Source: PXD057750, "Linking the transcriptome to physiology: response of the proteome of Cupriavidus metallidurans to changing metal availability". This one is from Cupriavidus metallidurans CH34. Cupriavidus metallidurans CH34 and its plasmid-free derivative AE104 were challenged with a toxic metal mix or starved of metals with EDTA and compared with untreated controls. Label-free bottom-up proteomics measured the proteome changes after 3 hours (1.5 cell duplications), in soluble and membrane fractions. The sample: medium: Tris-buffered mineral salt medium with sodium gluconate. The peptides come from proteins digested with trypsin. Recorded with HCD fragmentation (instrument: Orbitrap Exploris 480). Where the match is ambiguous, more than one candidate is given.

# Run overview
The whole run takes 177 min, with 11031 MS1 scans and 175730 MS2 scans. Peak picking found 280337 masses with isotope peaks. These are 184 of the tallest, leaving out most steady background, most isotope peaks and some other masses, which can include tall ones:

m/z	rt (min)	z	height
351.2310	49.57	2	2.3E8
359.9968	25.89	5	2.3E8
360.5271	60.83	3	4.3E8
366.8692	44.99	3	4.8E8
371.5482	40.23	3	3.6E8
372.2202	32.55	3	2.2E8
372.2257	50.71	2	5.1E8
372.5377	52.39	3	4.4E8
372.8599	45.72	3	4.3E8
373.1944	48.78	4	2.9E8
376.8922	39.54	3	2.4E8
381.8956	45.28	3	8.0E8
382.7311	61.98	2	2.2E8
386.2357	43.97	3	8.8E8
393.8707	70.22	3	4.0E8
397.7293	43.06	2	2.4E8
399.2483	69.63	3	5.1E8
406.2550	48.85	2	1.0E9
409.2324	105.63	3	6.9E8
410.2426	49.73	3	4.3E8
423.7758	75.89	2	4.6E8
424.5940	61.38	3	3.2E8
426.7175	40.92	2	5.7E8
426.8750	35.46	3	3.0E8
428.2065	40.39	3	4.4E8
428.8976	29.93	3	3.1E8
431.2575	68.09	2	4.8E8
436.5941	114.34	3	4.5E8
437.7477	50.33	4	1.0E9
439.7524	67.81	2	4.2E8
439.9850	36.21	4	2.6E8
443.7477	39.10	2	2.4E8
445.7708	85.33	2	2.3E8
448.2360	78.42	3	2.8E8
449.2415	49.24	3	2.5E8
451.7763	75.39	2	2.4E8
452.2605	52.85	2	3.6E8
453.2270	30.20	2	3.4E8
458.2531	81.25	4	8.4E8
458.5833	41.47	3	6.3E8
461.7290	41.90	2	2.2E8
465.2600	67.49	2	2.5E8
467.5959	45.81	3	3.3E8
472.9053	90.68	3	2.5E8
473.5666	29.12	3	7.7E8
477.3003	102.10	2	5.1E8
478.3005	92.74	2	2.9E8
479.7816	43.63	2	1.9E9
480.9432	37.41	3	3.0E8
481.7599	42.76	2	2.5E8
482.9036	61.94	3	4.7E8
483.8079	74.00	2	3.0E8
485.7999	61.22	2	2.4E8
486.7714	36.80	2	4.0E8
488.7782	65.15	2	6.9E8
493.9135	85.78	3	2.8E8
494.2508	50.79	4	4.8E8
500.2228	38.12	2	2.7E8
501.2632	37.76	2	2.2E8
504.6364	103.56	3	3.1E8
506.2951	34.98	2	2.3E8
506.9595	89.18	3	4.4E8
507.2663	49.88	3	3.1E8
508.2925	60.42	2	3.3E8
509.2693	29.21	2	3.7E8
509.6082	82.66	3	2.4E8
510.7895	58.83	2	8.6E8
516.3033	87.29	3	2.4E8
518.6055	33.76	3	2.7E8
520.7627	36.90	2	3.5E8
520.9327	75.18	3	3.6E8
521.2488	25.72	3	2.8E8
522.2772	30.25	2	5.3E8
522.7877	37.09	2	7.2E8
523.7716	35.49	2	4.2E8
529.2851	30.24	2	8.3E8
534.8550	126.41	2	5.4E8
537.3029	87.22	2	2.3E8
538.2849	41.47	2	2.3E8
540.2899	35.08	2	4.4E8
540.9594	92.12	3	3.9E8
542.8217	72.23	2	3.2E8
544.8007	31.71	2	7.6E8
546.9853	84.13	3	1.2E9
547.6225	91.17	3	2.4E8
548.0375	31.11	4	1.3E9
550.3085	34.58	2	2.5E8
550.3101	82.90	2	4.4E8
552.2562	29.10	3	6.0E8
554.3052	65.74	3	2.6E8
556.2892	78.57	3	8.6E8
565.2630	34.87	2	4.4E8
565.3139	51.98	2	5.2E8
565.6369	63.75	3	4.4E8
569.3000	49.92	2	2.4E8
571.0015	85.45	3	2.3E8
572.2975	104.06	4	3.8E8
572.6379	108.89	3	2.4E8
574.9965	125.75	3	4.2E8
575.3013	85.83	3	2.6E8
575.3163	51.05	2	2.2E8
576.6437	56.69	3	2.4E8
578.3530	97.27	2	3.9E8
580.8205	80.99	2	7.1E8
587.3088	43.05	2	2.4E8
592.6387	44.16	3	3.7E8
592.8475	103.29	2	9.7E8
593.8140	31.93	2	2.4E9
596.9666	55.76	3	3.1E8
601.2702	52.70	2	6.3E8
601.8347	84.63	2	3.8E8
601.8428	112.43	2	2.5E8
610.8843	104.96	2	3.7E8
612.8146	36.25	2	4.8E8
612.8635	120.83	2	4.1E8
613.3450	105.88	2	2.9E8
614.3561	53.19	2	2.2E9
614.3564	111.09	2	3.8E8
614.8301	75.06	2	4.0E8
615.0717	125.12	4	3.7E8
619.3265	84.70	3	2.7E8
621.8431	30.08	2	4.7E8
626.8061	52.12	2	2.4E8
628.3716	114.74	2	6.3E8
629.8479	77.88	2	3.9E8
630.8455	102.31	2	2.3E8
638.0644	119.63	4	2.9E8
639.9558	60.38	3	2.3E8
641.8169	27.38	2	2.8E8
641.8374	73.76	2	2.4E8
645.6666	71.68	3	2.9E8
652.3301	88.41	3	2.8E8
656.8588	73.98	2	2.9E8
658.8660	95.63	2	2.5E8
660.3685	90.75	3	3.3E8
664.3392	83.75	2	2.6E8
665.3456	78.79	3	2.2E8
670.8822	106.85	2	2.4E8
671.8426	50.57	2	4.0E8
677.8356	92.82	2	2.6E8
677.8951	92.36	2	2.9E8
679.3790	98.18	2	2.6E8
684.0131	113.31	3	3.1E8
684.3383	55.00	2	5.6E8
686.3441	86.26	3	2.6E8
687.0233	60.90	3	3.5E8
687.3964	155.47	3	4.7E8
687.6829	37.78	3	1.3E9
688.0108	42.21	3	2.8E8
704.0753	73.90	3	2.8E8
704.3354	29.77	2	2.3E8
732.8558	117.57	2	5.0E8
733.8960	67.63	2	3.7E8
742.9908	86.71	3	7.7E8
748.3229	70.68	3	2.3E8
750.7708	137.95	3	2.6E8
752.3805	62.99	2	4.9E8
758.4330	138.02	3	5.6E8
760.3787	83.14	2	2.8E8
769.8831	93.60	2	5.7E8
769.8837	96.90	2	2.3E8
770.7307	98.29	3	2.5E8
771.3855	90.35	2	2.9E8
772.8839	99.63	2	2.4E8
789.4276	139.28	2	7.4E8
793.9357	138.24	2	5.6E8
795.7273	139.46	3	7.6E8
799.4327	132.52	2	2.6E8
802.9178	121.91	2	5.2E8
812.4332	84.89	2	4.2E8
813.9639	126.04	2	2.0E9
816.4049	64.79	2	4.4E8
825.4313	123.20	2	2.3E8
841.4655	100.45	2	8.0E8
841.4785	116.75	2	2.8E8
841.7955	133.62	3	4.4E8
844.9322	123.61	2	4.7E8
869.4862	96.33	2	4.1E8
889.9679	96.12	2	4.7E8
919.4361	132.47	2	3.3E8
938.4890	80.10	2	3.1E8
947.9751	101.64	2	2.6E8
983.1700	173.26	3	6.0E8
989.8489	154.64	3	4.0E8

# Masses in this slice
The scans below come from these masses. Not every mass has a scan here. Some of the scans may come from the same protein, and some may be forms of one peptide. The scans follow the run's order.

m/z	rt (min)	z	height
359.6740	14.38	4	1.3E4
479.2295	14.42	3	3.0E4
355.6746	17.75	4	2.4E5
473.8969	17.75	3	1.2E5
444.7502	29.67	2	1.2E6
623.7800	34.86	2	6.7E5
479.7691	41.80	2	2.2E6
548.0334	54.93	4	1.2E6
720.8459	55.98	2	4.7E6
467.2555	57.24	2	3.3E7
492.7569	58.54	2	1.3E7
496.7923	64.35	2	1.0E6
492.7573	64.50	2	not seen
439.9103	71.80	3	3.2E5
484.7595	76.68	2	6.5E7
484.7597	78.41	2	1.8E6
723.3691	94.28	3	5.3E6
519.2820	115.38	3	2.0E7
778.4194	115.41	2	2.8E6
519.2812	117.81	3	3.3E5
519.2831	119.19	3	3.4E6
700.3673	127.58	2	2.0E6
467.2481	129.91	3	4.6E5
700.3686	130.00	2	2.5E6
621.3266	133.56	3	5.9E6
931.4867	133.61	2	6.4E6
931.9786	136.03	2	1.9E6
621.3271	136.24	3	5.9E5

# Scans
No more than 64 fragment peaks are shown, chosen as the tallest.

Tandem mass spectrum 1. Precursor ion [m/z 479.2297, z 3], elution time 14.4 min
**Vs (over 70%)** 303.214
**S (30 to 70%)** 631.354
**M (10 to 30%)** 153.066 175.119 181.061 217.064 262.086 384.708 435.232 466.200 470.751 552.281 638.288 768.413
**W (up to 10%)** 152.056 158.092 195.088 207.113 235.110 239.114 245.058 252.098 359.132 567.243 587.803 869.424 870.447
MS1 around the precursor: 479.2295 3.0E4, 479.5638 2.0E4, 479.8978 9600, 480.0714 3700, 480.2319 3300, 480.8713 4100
Ion assignments: 175.12 y1 +R; 303.21 y2 +K; 631.35 y6; 768.41 y7 +H; 384.71 y7²⁺; 435.23 y8²⁺ +T; 470.75 y9²⁺ +A; 552.28 y10²⁺ +Y; 587.80 y11²⁺ +A; 262.09 b2 +M(ox)N; 567.24 b11²⁺; 158.09 y1-NH3; 245.06 b2-NH3; 195.09 internal HG; 239.11 internal TH
Sequence: M(ox)NAYATHGGVDKR
Chance of being right: 99%
Close rivals: none

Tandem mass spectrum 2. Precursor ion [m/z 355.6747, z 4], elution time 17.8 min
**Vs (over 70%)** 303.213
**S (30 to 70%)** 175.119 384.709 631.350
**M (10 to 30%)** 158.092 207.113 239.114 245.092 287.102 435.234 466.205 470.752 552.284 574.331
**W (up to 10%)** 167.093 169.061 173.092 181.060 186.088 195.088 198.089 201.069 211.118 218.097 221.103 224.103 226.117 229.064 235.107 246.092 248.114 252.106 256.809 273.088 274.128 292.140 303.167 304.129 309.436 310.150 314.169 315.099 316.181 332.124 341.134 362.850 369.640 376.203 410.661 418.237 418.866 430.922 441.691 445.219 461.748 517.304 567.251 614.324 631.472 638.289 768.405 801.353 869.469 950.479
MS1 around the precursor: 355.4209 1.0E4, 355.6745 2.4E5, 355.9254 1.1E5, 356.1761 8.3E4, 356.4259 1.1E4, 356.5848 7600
Against scan 1, the neutral mass is about 16.00 Da lighter. Shared peaks include scan 1's y1, y2, y6, y7, y7²⁺, y8²⁺, y9²⁺ and y10²⁺. Moved by the same mass: that scan's b2 to 246.09.
Ion assignments: 175.12 y1 +R; 303.21 y2 +K; 418.24 y3 +D; 517.30 y4 +V; 574.33 y5 +G; 631.35 y6 +G; 316.18 y6²⁺; 211.12 y6³⁺; 768.41 y7 +H; 384.71 y7²⁺; 256.81 y7³⁺; 869.47 y8 +T; 435.23 y8²⁺; 470.75 y9²⁺ +A; 314.17 y9³⁺; 552.28 y10²⁺ +Y; 246.09 b2 +MN; 158.09 y1-NH3; 614.32 y6-NH3; 376.20 y7-NH3²⁺; 461.75 y9-H2O²⁺; 229.06 b2-NH3; 218.10 a2; 167.09 internal HG-CO; 173.09 internal AT; 186.09 internal NA; 195.09 internal HG; 207.11 internal AY-CO; 221.10 internal TH-H2O; 235.11 internal AY; 239.11 internal TH; 292.14 internal ATH-H2O; 310.15 internal ATH
Sequence: MNAYATHGGVDKR
Chance of being right: 99%
Close rivals: none

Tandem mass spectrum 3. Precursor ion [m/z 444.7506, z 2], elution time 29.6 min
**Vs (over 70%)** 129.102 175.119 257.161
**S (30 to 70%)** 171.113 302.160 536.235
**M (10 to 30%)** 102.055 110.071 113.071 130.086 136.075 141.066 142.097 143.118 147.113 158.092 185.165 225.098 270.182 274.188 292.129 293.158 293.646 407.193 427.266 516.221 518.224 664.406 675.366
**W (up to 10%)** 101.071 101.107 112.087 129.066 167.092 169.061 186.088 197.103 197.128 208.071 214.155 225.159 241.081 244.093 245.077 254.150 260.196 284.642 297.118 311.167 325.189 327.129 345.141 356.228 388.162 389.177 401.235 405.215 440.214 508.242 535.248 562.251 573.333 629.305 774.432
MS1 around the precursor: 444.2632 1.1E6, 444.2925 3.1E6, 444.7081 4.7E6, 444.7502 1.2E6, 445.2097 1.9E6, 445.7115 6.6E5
Ion assignments: 147.11 y1 +K; 260.20 y2 +L; 664.41 y5 +YQL; 401.24 y6²⁺ +H; 225.10 b2 +SH; 388.16 b3 +Y; 516.22 b4 +Q; 629.31 b5 +L; 129.10 y1-H2O; 130.09 y1-NH3; 197.10 a2; 101.07 immonium Q; 101.11 immonium K; 110.07 immonium H; 136.08 immonium Y
Sequence: SHYQLLK
Chance of being right: 98%
Close rivals: none

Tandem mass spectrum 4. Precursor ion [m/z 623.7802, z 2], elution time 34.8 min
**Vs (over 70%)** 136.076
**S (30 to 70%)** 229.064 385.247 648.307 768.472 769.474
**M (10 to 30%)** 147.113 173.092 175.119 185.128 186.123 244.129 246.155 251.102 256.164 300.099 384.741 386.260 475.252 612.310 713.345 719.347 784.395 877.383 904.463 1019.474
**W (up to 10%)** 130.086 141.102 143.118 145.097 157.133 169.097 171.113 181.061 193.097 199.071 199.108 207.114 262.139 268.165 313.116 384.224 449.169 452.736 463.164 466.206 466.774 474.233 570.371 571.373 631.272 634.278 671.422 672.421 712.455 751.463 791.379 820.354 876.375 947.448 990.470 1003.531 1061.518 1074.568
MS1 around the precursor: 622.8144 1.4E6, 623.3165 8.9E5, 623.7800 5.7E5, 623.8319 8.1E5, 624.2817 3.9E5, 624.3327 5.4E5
Ion assignments: 147.11 y1 +K; 262.14 y2 +D; 475.25 y5 +GGV; 612.31 y6 +H; 784.40 y8 +AT; 947.45 y9 +Y; 474.23 y9²⁺; 229.06 b2 +MN(-nh3); 300.10 b3 +A; 463.16 b4 +Y; 130.09 y1-NH3; 244.13 y2-H2O; 136.08 immonium Y
Sequence: MN(-nh3)AYATHGGVDK
Chance of being right: 75%
Close rivals: none

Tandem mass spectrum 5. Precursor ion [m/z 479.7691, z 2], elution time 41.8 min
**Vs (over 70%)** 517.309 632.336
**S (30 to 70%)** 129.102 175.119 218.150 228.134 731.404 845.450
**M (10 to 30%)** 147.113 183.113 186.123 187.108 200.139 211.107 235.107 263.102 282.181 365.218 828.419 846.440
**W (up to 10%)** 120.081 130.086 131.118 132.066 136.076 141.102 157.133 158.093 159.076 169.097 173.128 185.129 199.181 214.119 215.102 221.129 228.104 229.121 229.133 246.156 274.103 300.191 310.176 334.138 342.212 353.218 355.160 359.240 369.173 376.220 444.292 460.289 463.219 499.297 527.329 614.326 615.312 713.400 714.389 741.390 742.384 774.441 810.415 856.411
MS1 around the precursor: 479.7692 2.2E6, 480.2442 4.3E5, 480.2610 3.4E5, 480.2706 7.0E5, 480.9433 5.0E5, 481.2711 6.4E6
Ion assignments: 175.12 y1 +R; 246.16 y2 +A; 359.24 y3 +I; 460.29 y4 +T; 517.31 y5 +G; 632.34 y6 +D; 731.40 y7 +V; 845.45 y8 +N; 228.13 b2 +LN; 158.09 y1-NH3; 342.21 y3-NH3; 499.30 y5-H2O; 614.33 y6-H2O; 615.31 y6-NH3; 713.40 y7-H2O; 828.42 y8-NH3; 211.11 b2-NH3; 310.18 b3-NH3; 200.14 a2; 157.13 internal IA-CO; 159.08 internal GT; 185.13 internal IA; 186.12 internal NV-CO; 187.11 internal VD-CO; 214.12 internal NV; 215.10 internal VD; 274.10 internal DGT
Sequence: LNVDGTIAR
Chance of being right: 99%
Close rivals: none

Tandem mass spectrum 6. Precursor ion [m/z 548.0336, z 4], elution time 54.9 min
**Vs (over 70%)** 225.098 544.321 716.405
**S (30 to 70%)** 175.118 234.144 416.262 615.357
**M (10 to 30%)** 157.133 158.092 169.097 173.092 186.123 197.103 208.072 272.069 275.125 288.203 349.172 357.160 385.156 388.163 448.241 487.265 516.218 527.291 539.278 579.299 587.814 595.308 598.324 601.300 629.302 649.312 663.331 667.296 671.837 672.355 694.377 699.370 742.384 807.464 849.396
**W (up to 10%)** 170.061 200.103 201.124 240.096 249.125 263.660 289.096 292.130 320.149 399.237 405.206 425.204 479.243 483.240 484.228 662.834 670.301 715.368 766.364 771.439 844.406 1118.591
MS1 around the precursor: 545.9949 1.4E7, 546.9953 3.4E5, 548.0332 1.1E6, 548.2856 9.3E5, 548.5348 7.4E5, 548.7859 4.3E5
Against scan 3, the neutral mass is about 1300.62 Da heavier. Shared peaks include scan 3's b2, b3, b4 and b5.
Ion assignments: 175.12 y1 +R; 288.20 y2 +L; 416.26 y3 +Q; 544.32 y4 +Q; 615.36 y5 +A; 716.41 y6 +T; 483.24 y12³⁺; 225.10 b2 +SH; 388.16 b3 +Y; 516.22 b4 +Q; 629.30 b5 +L; 742.38 b6 +L; 579.30 b9²⁺ +K(cam)TE; 671.84 b11²⁺ +QG; 158.09 y1-NH3; 399.24 y3-NH3; 527.29 y4-NH3; 598.32 y5-NH3; 699.37 y6-NH3; 715.37 y12-H2O²⁺; 662.83 b11-H2O²⁺; 663.33 b11-NH3²⁺; 197.10 a2; 173.09 internal TA; 200.10 internal AQ; 292.13 internal YQ
Sequence: SHYQLLK(cam)TEQGMTAQQLR
Chance of being right: 70%
Close rivals: none

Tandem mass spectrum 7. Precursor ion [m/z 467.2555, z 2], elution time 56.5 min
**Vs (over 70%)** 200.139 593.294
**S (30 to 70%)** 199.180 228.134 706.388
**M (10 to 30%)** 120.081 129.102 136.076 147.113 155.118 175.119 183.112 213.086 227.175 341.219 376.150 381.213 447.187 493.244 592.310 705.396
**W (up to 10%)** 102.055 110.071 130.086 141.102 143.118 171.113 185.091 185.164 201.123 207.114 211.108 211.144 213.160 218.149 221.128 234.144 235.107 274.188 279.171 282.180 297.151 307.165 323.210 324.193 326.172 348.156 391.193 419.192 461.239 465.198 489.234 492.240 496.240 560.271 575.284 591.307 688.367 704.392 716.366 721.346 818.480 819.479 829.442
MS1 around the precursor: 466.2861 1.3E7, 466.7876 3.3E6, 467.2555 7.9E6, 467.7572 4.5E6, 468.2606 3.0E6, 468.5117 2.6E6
Ion assignments: 147.11 y1 +K; 218.15 y2 +A; 381.21 y3 +Y; 496.24 y4 +D; 593.29 y5 +P; 297.15 y5²⁺; 706.39 y6 +I; 228.13 b2 +NL; 341.22 b3 +I; 716.37 b6 +PDY; 129.10 y1-H2O; 130.09 y1-NH3; 201.12 y2-NH3; 575.28 y5-H2O; 688.37 y6-H2O; 211.11 b2-NH3; 323.21 b3-H2O; 324.19 b3-NH3; 200.14 a2; 185.09 internal PD-CO; 207.11 internal YA-CO; 211.14 internal IP; 213.09 internal PD; 235.11 internal YA; 326.17 internal IPD; 376.15 internal PDY; 447.19 internal PDYA; 489.23 internal IPDY; 136.08 immonium Y
Sequence: NLIPDYAK
Chance of being right: 99%
Close rivals: none
Looks chimeric with: LLIVTTDR (2+, m/z 465.78): 175.12 y1; 227.18 b2; 391.19 y3; 492.24 y4; 591.31 y5; 704.39 y6

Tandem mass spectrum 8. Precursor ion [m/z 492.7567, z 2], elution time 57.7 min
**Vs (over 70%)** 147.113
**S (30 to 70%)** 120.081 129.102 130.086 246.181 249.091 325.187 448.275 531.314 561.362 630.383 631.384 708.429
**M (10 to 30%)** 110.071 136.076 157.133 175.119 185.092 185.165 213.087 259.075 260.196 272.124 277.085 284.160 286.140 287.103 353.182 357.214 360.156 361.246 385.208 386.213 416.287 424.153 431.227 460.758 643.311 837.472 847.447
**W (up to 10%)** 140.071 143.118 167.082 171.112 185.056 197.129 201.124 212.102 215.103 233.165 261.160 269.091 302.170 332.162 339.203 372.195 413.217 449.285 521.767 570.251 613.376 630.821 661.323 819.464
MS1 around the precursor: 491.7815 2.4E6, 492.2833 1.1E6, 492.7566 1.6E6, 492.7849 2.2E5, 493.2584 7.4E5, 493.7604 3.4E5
Ion assignments: 147.11 y1 +K; 260.20 y2 +I; 361.25 y3 +T; 448.28 y4 +S; 561.36 y5 +L; 708.43 y6 +F; 837.47 y7 +E; 277.09 b2 +M(ox)E; 424.15 b3 +F; 129.10 y1-H2O; 130.09 y1-NH3; 819.46 y7-H2O; 213.09 b2-CH4SO; 259.08 b2-H2O; 360.16 b3-CH4SO; 661.32 b6-CH4SO; 249.09 a2; 460.76 precursor-CH4SO²⁺; 284.16 internal LST-H2O; 302.17 internal LST; 120.08 immonium F
Sequence: M(ox)EFLSTIK
Chance of being right: 99%
Close rivals: none

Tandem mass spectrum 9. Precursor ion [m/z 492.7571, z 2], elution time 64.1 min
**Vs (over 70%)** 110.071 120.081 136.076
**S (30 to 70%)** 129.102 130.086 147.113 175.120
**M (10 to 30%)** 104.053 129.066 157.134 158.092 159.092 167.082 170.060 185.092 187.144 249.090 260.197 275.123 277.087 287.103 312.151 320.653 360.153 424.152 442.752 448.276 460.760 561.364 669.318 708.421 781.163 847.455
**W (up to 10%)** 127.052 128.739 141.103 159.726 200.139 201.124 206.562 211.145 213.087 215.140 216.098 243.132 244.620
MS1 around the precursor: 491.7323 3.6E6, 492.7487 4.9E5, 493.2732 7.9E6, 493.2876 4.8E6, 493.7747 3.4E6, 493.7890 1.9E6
The same precursor as scan 8, but 6 min later. Recurring here: that scan's b2, b3, y1, y2, y4, y5 and y6.
Ion assignments: 147.11 y1 +K; 260.20 y2 +I; 448.28 y4 +ST; 561.36 y5 +L; 708.42 y6 +F; 277.09 b2 +M(ox)E; 424.15 b3 +F; 129.10 y1-H2O; 130.09 y1-NH3; 213.09 b2-CH4SO; 360.15 b3-CH4SO; 249.09 a2; 460.76 precursor-CH4SO²⁺; 104.05 immonium M; 120.08 immonium F
Sequence: M(ox)EFLSTIK
Chance of being right: 99%
Close rivals: none

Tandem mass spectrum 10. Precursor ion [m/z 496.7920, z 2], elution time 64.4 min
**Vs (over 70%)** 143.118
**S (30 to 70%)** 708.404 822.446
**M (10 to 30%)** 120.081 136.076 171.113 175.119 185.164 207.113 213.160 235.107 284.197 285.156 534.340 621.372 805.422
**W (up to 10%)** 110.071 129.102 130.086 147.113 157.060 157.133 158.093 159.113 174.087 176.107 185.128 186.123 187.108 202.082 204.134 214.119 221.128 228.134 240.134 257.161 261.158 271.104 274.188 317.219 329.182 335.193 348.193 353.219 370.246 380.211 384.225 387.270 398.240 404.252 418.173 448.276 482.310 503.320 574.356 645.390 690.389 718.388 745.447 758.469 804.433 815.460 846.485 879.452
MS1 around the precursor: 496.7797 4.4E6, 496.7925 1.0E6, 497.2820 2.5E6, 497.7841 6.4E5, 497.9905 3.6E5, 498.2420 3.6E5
Ion assignments: 147.11 y1 +K; 204.13 y2 +G; 317.22 y3 +I; 503.32 y5 +SV; 574.36 y6 +A; 645.39 y7 +A; 758.47 y8 +L; 235.11 b2 +YA; 348.19 b3 +L; 129.10 y1-H2O; 130.09 y1-NH3; 186.12 y2-H2O; 187.11 y2-NH3; 207.11 a2; 136.08 immonium Y
Sequence: YALAASVIGK
Chance of being right: 95%
Close rivals: none

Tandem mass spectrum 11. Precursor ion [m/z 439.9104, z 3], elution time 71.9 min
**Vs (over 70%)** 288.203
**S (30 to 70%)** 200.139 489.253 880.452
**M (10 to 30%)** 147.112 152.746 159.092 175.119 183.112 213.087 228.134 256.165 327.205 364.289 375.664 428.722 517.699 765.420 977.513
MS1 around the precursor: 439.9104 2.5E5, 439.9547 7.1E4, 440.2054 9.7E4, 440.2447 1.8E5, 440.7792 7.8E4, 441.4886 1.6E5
Compared with scan 7, this peptide measures about 384.21 Da heavier. Shared peaks include scan 7's b2. Moved by the same mass, divided by the ion's charge: that scan's y3 to 765.42 (y6 here), y4 to 880.45 (y7 here), y5 to 977.51 (y8 here), y5²⁺ to 489.25 (y8²⁺ here).
Ion assignments: 175.12 y1 +R; 288.20 y2 +I; 765.42 y6; 880.45 y7 +D; 977.51 y8 +P; 489.25 y8²⁺; 228.13 b2 +NL; 200.14 a2; 213.09 internal PD
Sequence: NLIPDYAKDIR
Chance of being right: 99%
Close rivals: none

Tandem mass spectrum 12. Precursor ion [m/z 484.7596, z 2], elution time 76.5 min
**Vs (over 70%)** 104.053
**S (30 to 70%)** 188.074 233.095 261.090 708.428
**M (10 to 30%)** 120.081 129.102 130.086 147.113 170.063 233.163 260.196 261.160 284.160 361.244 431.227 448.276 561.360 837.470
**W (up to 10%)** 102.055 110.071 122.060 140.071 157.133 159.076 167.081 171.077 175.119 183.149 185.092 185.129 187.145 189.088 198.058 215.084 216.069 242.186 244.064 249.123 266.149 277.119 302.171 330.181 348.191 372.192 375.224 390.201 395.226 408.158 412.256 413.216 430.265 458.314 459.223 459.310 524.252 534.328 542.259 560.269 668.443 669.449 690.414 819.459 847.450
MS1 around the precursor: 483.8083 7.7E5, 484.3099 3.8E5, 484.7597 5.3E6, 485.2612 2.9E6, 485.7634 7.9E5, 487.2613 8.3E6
Relative to scan 8, the neutral mass is about 15.99 Da lighter. The peaks in common include scan 8's y1, y2, y3, y4, y5, y6 and y7. Shifted by that mass: scan 8's b2 to 261.09, b3 to 408.16.
Ion assignments: 147.11 y1 +K; 260.20 y2 +I; 361.24 y3 +T; 448.28 y4 +S; 561.36 y5 +L; 708.43 y6 +F; 837.47 y7 +E; 261.09 b2 +ME; 408.16 b3 +F; 129.10 y1-H2O; 130.09 y1-NH3; 242.19 y2-H2O; 430.27 y4-H2O; 690.41 y6-H2O; 819.46 y7-H2O; 233.10 a2; 171.08 internal ST-H2O; 189.09 internal ST; 233.16 internal FL-CO; 249.12 internal EF-CO; 261.16 internal FL; 277.12 internal EF; 284.16 internal LST-H2O; 302.17 internal LST; 330.18 internal FLS-H2O; 348.19 internal FLS; 372.19 internal EFL-H2O; 390.20 internal EFL; 102.06 immonium E; 104.05 immonium M; 120.08 immonium F
Sequence: MEFLSTIK
Chance of being right: 99%
Close rivals: none

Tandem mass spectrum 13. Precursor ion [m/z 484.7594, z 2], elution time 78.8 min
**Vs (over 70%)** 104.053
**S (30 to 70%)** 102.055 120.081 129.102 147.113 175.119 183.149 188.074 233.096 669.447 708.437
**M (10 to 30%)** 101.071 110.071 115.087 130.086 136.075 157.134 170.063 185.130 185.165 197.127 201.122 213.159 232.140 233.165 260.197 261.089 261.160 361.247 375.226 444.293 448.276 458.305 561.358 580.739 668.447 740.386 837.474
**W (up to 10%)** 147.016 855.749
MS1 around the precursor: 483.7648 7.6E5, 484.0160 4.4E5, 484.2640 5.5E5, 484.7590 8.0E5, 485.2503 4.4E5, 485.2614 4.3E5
Same precursor as scan 12, but 2 min later. Recurring here: that scan's b2, y1, y2, y3, y4, y5, y6 and y7.
Ion assignments: 147.11 y1 +K; 260.20 y2 +I; 361.25 y3 +T; 448.28 y4 +S; 561.36 y5 +L; 708.44 y6 +F; 837.47 y7 +E; 261.09 b2 +ME; 129.10 y1-H2O; 130.09 y1-NH3; 233.10 a2; 201.12 internal LS; 233.17 internal FL-CO; 261.16 internal FL; 102.06 immonium E; 104.05 immonium M; 120.08 immonium F
Sequence: MEFLSTIK
Chance of being right: 99%
Close rivals: none

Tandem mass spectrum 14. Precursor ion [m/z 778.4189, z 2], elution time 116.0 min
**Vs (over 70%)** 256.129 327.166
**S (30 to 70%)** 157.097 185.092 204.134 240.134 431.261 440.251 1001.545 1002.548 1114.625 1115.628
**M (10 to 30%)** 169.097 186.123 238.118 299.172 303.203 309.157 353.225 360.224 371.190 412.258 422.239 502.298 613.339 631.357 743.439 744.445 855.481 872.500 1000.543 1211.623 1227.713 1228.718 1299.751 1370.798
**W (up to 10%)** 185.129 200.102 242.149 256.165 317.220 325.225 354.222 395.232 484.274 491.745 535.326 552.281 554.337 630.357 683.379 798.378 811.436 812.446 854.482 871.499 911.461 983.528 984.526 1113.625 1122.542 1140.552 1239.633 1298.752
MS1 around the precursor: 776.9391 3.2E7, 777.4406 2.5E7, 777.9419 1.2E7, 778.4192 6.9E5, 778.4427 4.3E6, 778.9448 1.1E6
Compared with scan 10, the neutral mass is about 563.25 Da heavier. The peaks in common include scan 10's y2 and y3. Moved by the same mass: scan 10's b3 to 911.46 (b7 here).
Ion assignments: 204.13 y2 +GK; 317.22 y3 +I; 911.46 b7; 491.75 b8²⁺ +A; 1140.55 b10 +AS; 1239.63 b11 +V; 186.12 y2-H2O; 1122.54 b10-H2O; 1211.62 a11
Sequence: RFEMYALAASVIGK
Chance of being right: 90%
Close rivals: none

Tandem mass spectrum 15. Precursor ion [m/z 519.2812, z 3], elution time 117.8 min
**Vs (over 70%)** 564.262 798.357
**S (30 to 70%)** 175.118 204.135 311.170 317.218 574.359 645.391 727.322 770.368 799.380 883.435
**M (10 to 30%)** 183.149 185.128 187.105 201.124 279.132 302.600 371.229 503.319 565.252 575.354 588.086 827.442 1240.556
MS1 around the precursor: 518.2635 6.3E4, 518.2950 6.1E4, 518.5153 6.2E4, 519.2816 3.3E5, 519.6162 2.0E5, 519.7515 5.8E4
Compared with scan 10, this peptide measures about 563.25 Da heavier. Shared peaks include that scan's y2, y3, y5, y6 and y7. Shifted by that mass: that scan's b2 to 798.36 (b6 here).
Ion assignments: 204.14 y2 +GK; 317.22 y3 +I; 503.32 y5 +SV; 574.36 y6 +A; 645.39 y7 +A; 564.26 b4; 727.32 b5 +Y; 798.36 b6 +A; 187.11 y2-NH3; 371.23 y8-NH3²⁺; 770.37 a6; 185.13 internal AL
Sequence: RFEMYALAASVIGK
Chance of being right: 99%
Close rivals: none

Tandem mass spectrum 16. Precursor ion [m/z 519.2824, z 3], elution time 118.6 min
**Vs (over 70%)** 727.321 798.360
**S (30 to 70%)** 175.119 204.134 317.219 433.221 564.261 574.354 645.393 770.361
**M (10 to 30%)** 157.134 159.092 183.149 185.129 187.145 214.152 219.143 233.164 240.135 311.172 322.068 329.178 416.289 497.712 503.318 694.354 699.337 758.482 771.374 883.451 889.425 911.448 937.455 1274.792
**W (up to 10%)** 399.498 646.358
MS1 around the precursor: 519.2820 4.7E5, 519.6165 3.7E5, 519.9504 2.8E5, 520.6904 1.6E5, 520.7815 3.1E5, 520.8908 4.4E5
The same neutral mass as scan 14, at another charge, but 3 min later. The peaks in common include scan 14's b7, y2 and y3.
Ion assignments: 204.13 y2 +GK; 317.22 y3 +I; 416.29 y4 +V; 503.32 y5 +S; 574.35 y6 +A; 645.39 y7 +A; 758.48 y8 +L; 433.22 b3 +RFE; 564.26 b4 +M; 727.32 b5 +Y; 798.36 b6 +A; 911.45 b7 +L; 883.45 a7; 157.13 internal AL-CO; 185.13 internal AL
Sequence: RFEMYALAASVIGK
Chance of being right: 99%
Close rivals: none

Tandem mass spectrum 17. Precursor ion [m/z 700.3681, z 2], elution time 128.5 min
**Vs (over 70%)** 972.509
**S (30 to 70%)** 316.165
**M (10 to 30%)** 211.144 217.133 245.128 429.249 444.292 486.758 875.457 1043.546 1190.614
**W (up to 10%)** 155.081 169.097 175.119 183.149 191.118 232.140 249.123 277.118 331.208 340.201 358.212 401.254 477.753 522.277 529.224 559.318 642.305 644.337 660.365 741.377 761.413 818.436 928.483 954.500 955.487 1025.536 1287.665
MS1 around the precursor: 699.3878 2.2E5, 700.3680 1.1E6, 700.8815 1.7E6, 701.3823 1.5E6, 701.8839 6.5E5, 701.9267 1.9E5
Ion assignments: 277.12 b2 +FE; 249.12 a2
Sequence: FEMYALAASVIGK
Chance of being right: 60%
Close rivals: none

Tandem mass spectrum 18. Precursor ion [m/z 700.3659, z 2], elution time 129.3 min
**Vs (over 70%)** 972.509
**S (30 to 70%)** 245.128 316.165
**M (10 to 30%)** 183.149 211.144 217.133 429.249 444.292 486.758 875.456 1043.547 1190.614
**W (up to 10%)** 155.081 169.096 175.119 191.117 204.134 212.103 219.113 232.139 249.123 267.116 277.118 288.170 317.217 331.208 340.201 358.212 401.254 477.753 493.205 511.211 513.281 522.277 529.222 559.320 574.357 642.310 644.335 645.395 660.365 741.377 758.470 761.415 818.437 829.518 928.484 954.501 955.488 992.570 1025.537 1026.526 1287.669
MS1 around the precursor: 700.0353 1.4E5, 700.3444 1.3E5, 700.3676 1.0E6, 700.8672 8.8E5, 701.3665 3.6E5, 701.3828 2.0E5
Against scan 15, this peptide measures about 156.10 Da lighter. Recurring here: that scan's y2, y3, y6 and y7.
Ion assignments: 204.13 y2 +GK; 317.22 y3 +I; 574.36 y6 +ASV; 645.40 y7 +A; 758.47 y8 +L; 829.52 y9 +A; 992.57 y10 +Y; 277.12 b2 +FE; 249.12 a2
Sequence: FEMYALAASVIGK
Chance of being right: 90%
Close rivals: none

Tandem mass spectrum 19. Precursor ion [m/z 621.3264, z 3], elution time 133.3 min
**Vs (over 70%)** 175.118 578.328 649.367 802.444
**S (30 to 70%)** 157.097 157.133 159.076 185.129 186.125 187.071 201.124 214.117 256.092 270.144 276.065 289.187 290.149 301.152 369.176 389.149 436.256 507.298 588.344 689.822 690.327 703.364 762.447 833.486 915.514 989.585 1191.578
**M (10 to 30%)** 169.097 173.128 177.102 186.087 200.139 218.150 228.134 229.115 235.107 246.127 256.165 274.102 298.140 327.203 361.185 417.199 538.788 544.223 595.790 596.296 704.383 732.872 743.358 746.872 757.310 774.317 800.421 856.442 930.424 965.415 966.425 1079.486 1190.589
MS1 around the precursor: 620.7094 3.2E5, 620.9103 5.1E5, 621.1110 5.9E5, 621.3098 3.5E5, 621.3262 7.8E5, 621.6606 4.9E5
Ion assignments: 218.15 y2 +AK; 289.19 y3 +A; 436.26 y4 +F; 507.30 y5 +A; 578.33 y6 +A; 649.37 y7 +A; 762.45 y8 +L; 833.49 y9 +A; 989.59 y11 +GV; 417.20 b4; 774.32 b8; 930.42 b10 +VG; 200.14 y2-H2O; 201.12 y2-NH3; 915.51 y10-NH3; 270.14 b3-H2O; 757.31 b8-NH3; 214.12 internal AAA; 228.13 internal AVG; 256.17 internal VGV; 290.15 internal AAF; 327.20 internal AVGV; 361.19 internal AAAF
Sequence: SSLEGNDAVGVALAAAFAAK
Chance of being right: 99%
Close rivals: none

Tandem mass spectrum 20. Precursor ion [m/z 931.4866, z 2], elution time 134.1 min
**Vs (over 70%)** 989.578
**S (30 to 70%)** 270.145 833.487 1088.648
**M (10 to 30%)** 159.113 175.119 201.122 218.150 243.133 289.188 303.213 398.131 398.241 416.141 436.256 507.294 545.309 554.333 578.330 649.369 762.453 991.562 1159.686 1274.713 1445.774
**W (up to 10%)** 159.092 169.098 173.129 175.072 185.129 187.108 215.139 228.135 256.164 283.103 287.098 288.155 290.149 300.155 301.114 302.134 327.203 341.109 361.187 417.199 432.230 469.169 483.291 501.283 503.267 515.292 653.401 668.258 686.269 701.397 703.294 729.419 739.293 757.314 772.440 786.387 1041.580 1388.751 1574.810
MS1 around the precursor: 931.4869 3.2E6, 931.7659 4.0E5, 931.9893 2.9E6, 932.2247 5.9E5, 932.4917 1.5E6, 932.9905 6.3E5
Same neutral mass as scan 19, in a different charge state. Shared peaks include scan 19's y3, y4, y5, y6, y7, y8, y9 and y11.
Ion assignments: 218.15 y2 +AK; 289.19 y3 +A; 436.26 y4 +F; 507.29 y5 +A; 578.33 y6 +A; 649.37 y7 +A; 762.45 y8 +L; 833.49 y9 +A; 989.58 y11 +GV; 1088.65 y12 +V; 1159.69 y13 +A; 1274.71 y14 +D; 1388.75 y15 +N; 1445.77 y16 +G; 1574.81 y17 +E; 175.07 b2 +SS; 288.16 b3 +L; 417.20 b4 +E; 703.29 b7 +GND; 201.12 y2-NH3; 270.15 b3-H2O; 686.27 b7-NH3; 185.13 internal AL; 215.14 internal LE-CO; 228.14 internal AVG; 243.13 internal LE; 256.16 internal VGV; 283.10 internal EGN-H2O; 287.10 internal GND; 290.15 internal AAF; 300.16 internal LEG; 301.11 internal EGN; 327.20 internal AVGV; 361.19 internal AAAF; 416.14 internal EGND
Sequence: SSLEGNDAVGVALAAAFAAK
Chance of being right: 99%
Close rivals: none

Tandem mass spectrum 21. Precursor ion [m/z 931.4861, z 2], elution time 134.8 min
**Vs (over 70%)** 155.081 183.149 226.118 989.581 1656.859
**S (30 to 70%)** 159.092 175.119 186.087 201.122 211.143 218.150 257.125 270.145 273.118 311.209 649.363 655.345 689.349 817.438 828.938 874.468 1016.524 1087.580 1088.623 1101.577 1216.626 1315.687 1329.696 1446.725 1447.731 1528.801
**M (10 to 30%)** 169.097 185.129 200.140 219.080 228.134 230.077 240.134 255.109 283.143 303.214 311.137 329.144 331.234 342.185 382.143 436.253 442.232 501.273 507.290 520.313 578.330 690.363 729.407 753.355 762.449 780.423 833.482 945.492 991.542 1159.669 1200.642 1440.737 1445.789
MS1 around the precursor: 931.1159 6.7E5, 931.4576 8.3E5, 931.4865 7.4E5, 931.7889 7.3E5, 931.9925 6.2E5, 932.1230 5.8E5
The same neutral mass as scan 19, in a different charge state, but 2 min later. The peaks in common include that scan's y2, y4, y5, y6, y7, y8, y9 and y11.
Ion assignments: 218.15 y2 +AK; 436.25 y4 +FA; 507.29 y5 +A; 578.33 y6 +A; 649.36 y7 +A; 762.45 y8 +L; 833.48 y9 +A; 989.58 y11 +GV; 1159.67 y13 +AV; 1445.79 y16 +GND; 200.14 y2-H2O; 201.12 y2-NH3; 270.15 b3-H2O
Sequence: SSLEGNDAVGVALAAAFAAK
Chance of being right: 99%
Close rivals: none
Looks chimeric with: GSQFYLAM(ox)YWAQELAAQKGDADLAK (3+, m/z 931.12): 273.12 b3; 331.23 y3; 689.35 y7; 817.44 y8; 945.49 y9; 1329.70 y13; 1528.80 y15

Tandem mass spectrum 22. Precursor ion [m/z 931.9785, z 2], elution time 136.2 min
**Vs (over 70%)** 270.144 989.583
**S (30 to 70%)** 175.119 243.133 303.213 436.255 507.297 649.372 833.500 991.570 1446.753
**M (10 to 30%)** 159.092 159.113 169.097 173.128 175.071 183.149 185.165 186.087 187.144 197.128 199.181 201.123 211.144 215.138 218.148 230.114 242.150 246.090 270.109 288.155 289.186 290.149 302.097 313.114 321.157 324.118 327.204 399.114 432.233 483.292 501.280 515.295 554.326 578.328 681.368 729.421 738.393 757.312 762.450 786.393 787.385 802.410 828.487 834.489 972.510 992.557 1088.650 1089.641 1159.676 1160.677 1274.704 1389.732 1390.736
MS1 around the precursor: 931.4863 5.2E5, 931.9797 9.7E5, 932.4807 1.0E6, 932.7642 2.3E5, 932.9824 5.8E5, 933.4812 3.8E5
Relative to scan 20, the neutral mass is about 0.98 Da heavier. The peaks in common include scan 20's y6, y7, y8, y9, y11, y12, y13 and y14. Shifted by that mass: that scan's y15 to 1389.73, y16 to 1446.75.
Ion assignments: 218.15 y2 +AK; 289.19 y3 +A; 436.26 y4 +F; 507.30 y5 +A; 578.33 y6 +A; 649.37 y7 +A; 762.45 y8 +L; 833.50 y9 +A; 989.58 y11 +GV; 1088.65 y12 +V; 1159.68 y13 +A; 1274.70 y14 +D; 1389.73 y15 +N(deam); 1446.75 y16 +G; 175.07 b2 +SS; 288.16 b3 +L; 201.12 y2-NH3; 270.14 b3-H2O; 215.14 internal LE-CO; 243.13 internal LE; 290.15 internal AAF; 302.10 internal EGN(deam); 327.20 internal AVGV; 1160.68 y13 isotope; 1390.74 y15 isotope
Sequence: SSLEGN(deam)DAVGVALAAAFAAK
Chance of being right: 99%
Close rivals: none

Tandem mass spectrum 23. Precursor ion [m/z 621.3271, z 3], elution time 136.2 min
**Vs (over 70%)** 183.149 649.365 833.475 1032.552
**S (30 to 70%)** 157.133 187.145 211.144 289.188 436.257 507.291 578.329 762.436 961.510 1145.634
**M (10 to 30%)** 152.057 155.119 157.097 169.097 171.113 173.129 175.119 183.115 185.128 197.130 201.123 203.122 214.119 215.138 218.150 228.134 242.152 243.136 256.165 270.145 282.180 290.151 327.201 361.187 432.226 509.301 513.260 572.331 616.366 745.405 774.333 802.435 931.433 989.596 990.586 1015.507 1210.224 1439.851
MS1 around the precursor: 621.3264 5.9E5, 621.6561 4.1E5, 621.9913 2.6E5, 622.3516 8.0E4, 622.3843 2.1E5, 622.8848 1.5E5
The same neutral mass as scan 20, in a different charge state, but 2 min later. Shared peaks include that scan's y3, y4, y5, y6, y7, y8, y9 and y11.
Ion assignments: 218.15 y2 +AK; 289.19 y3 +A; 436.26 y4 +F; 507.29 y5 +A; 578.33 y6 +A; 649.37 y7 +A; 762.44 y8 +L; 833.48 y9 +A; 989.60 y11 +GV; 774.33 b8; 201.12 y2-NH3; 270.15 b3-H2O; 214.12 internal AAA; 228.13 internal AVG; 256.17 internal VGV; 290.15 internal AAF; 327.20 internal AVGV; 361.19 internal AAAF
Sequence: SSLEGNDAVGVALAAAFAAK
Chance of being right: 99%
Close rivals: none

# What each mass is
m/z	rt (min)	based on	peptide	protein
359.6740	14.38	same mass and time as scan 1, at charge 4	M(ox)NAYATHGGVDKR	ahpD
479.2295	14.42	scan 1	M(ox)NAYATHGGVDKR	ahpD
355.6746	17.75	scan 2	MNAYATHGGVDKR	ahpD
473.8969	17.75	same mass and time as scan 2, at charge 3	MNAYATHGGVDKR	ahpD
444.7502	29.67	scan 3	SHYQLLK	ahpD
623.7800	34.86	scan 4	MN(-nh3)AYATHGGVDK (uncertain)	ahpD, if the peptide is right
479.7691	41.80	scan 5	LNVDGTIAR	ahpD
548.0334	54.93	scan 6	SHYQLLK(cam)TEQGMTAQQLR (uncertain)	ahpD, if the peptide is right
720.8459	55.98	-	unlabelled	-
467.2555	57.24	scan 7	NLIPDYAK	ahpD
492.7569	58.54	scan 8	M(ox)EFLSTIK	ahpD
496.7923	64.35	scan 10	YALAASVIGK	ahpD
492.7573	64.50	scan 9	M(ox)EFLSTIK	ahpD
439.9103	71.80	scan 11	NLIPDYAKDIR	ahpD
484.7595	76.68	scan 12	MEFLSTIK	ahpD
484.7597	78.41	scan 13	MEFLSTIK	ahpD
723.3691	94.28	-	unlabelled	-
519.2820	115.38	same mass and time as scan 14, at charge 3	RFEMYALAASVIGK	ahpD
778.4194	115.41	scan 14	RFEMYALAASVIGK	ahpD
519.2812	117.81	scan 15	RFEMYALAASVIGK	ahpD
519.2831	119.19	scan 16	RFEMYALAASVIGK	ahpD
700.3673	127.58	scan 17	FEMYALAASVIGK (uncertain)	ahpD, if the peptide is right
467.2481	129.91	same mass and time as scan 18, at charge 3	FEMYALAASVIGK	ahpD
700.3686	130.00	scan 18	FEMYALAASVIGK	ahpD
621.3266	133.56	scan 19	SSLEGNDAVGVALAAAFAAK	ahpD
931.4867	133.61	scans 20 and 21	SSLEGNDAVGVALAAAFAAK	ahpD
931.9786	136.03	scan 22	SSLEGN(deam)DAVGVALAAAFAAK	ahpD
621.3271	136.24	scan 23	SSLEGNDAVGVALAAAFAAK	ahpD

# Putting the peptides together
- Scans 1, 2, 3, 5, 7, 8, 9, 10, 11, 12, 13, 14, 15, 16, 18, 19, 20, 21, 22 and 23: 10 peptides of Alkyl hydroperoxide reductase AhpD (ahpD, Q1LLZ6). These scans cover residues 1-48, 104-130 and 137-143 of its 173 residues. Scans 4, 6 and 17 may belong here too.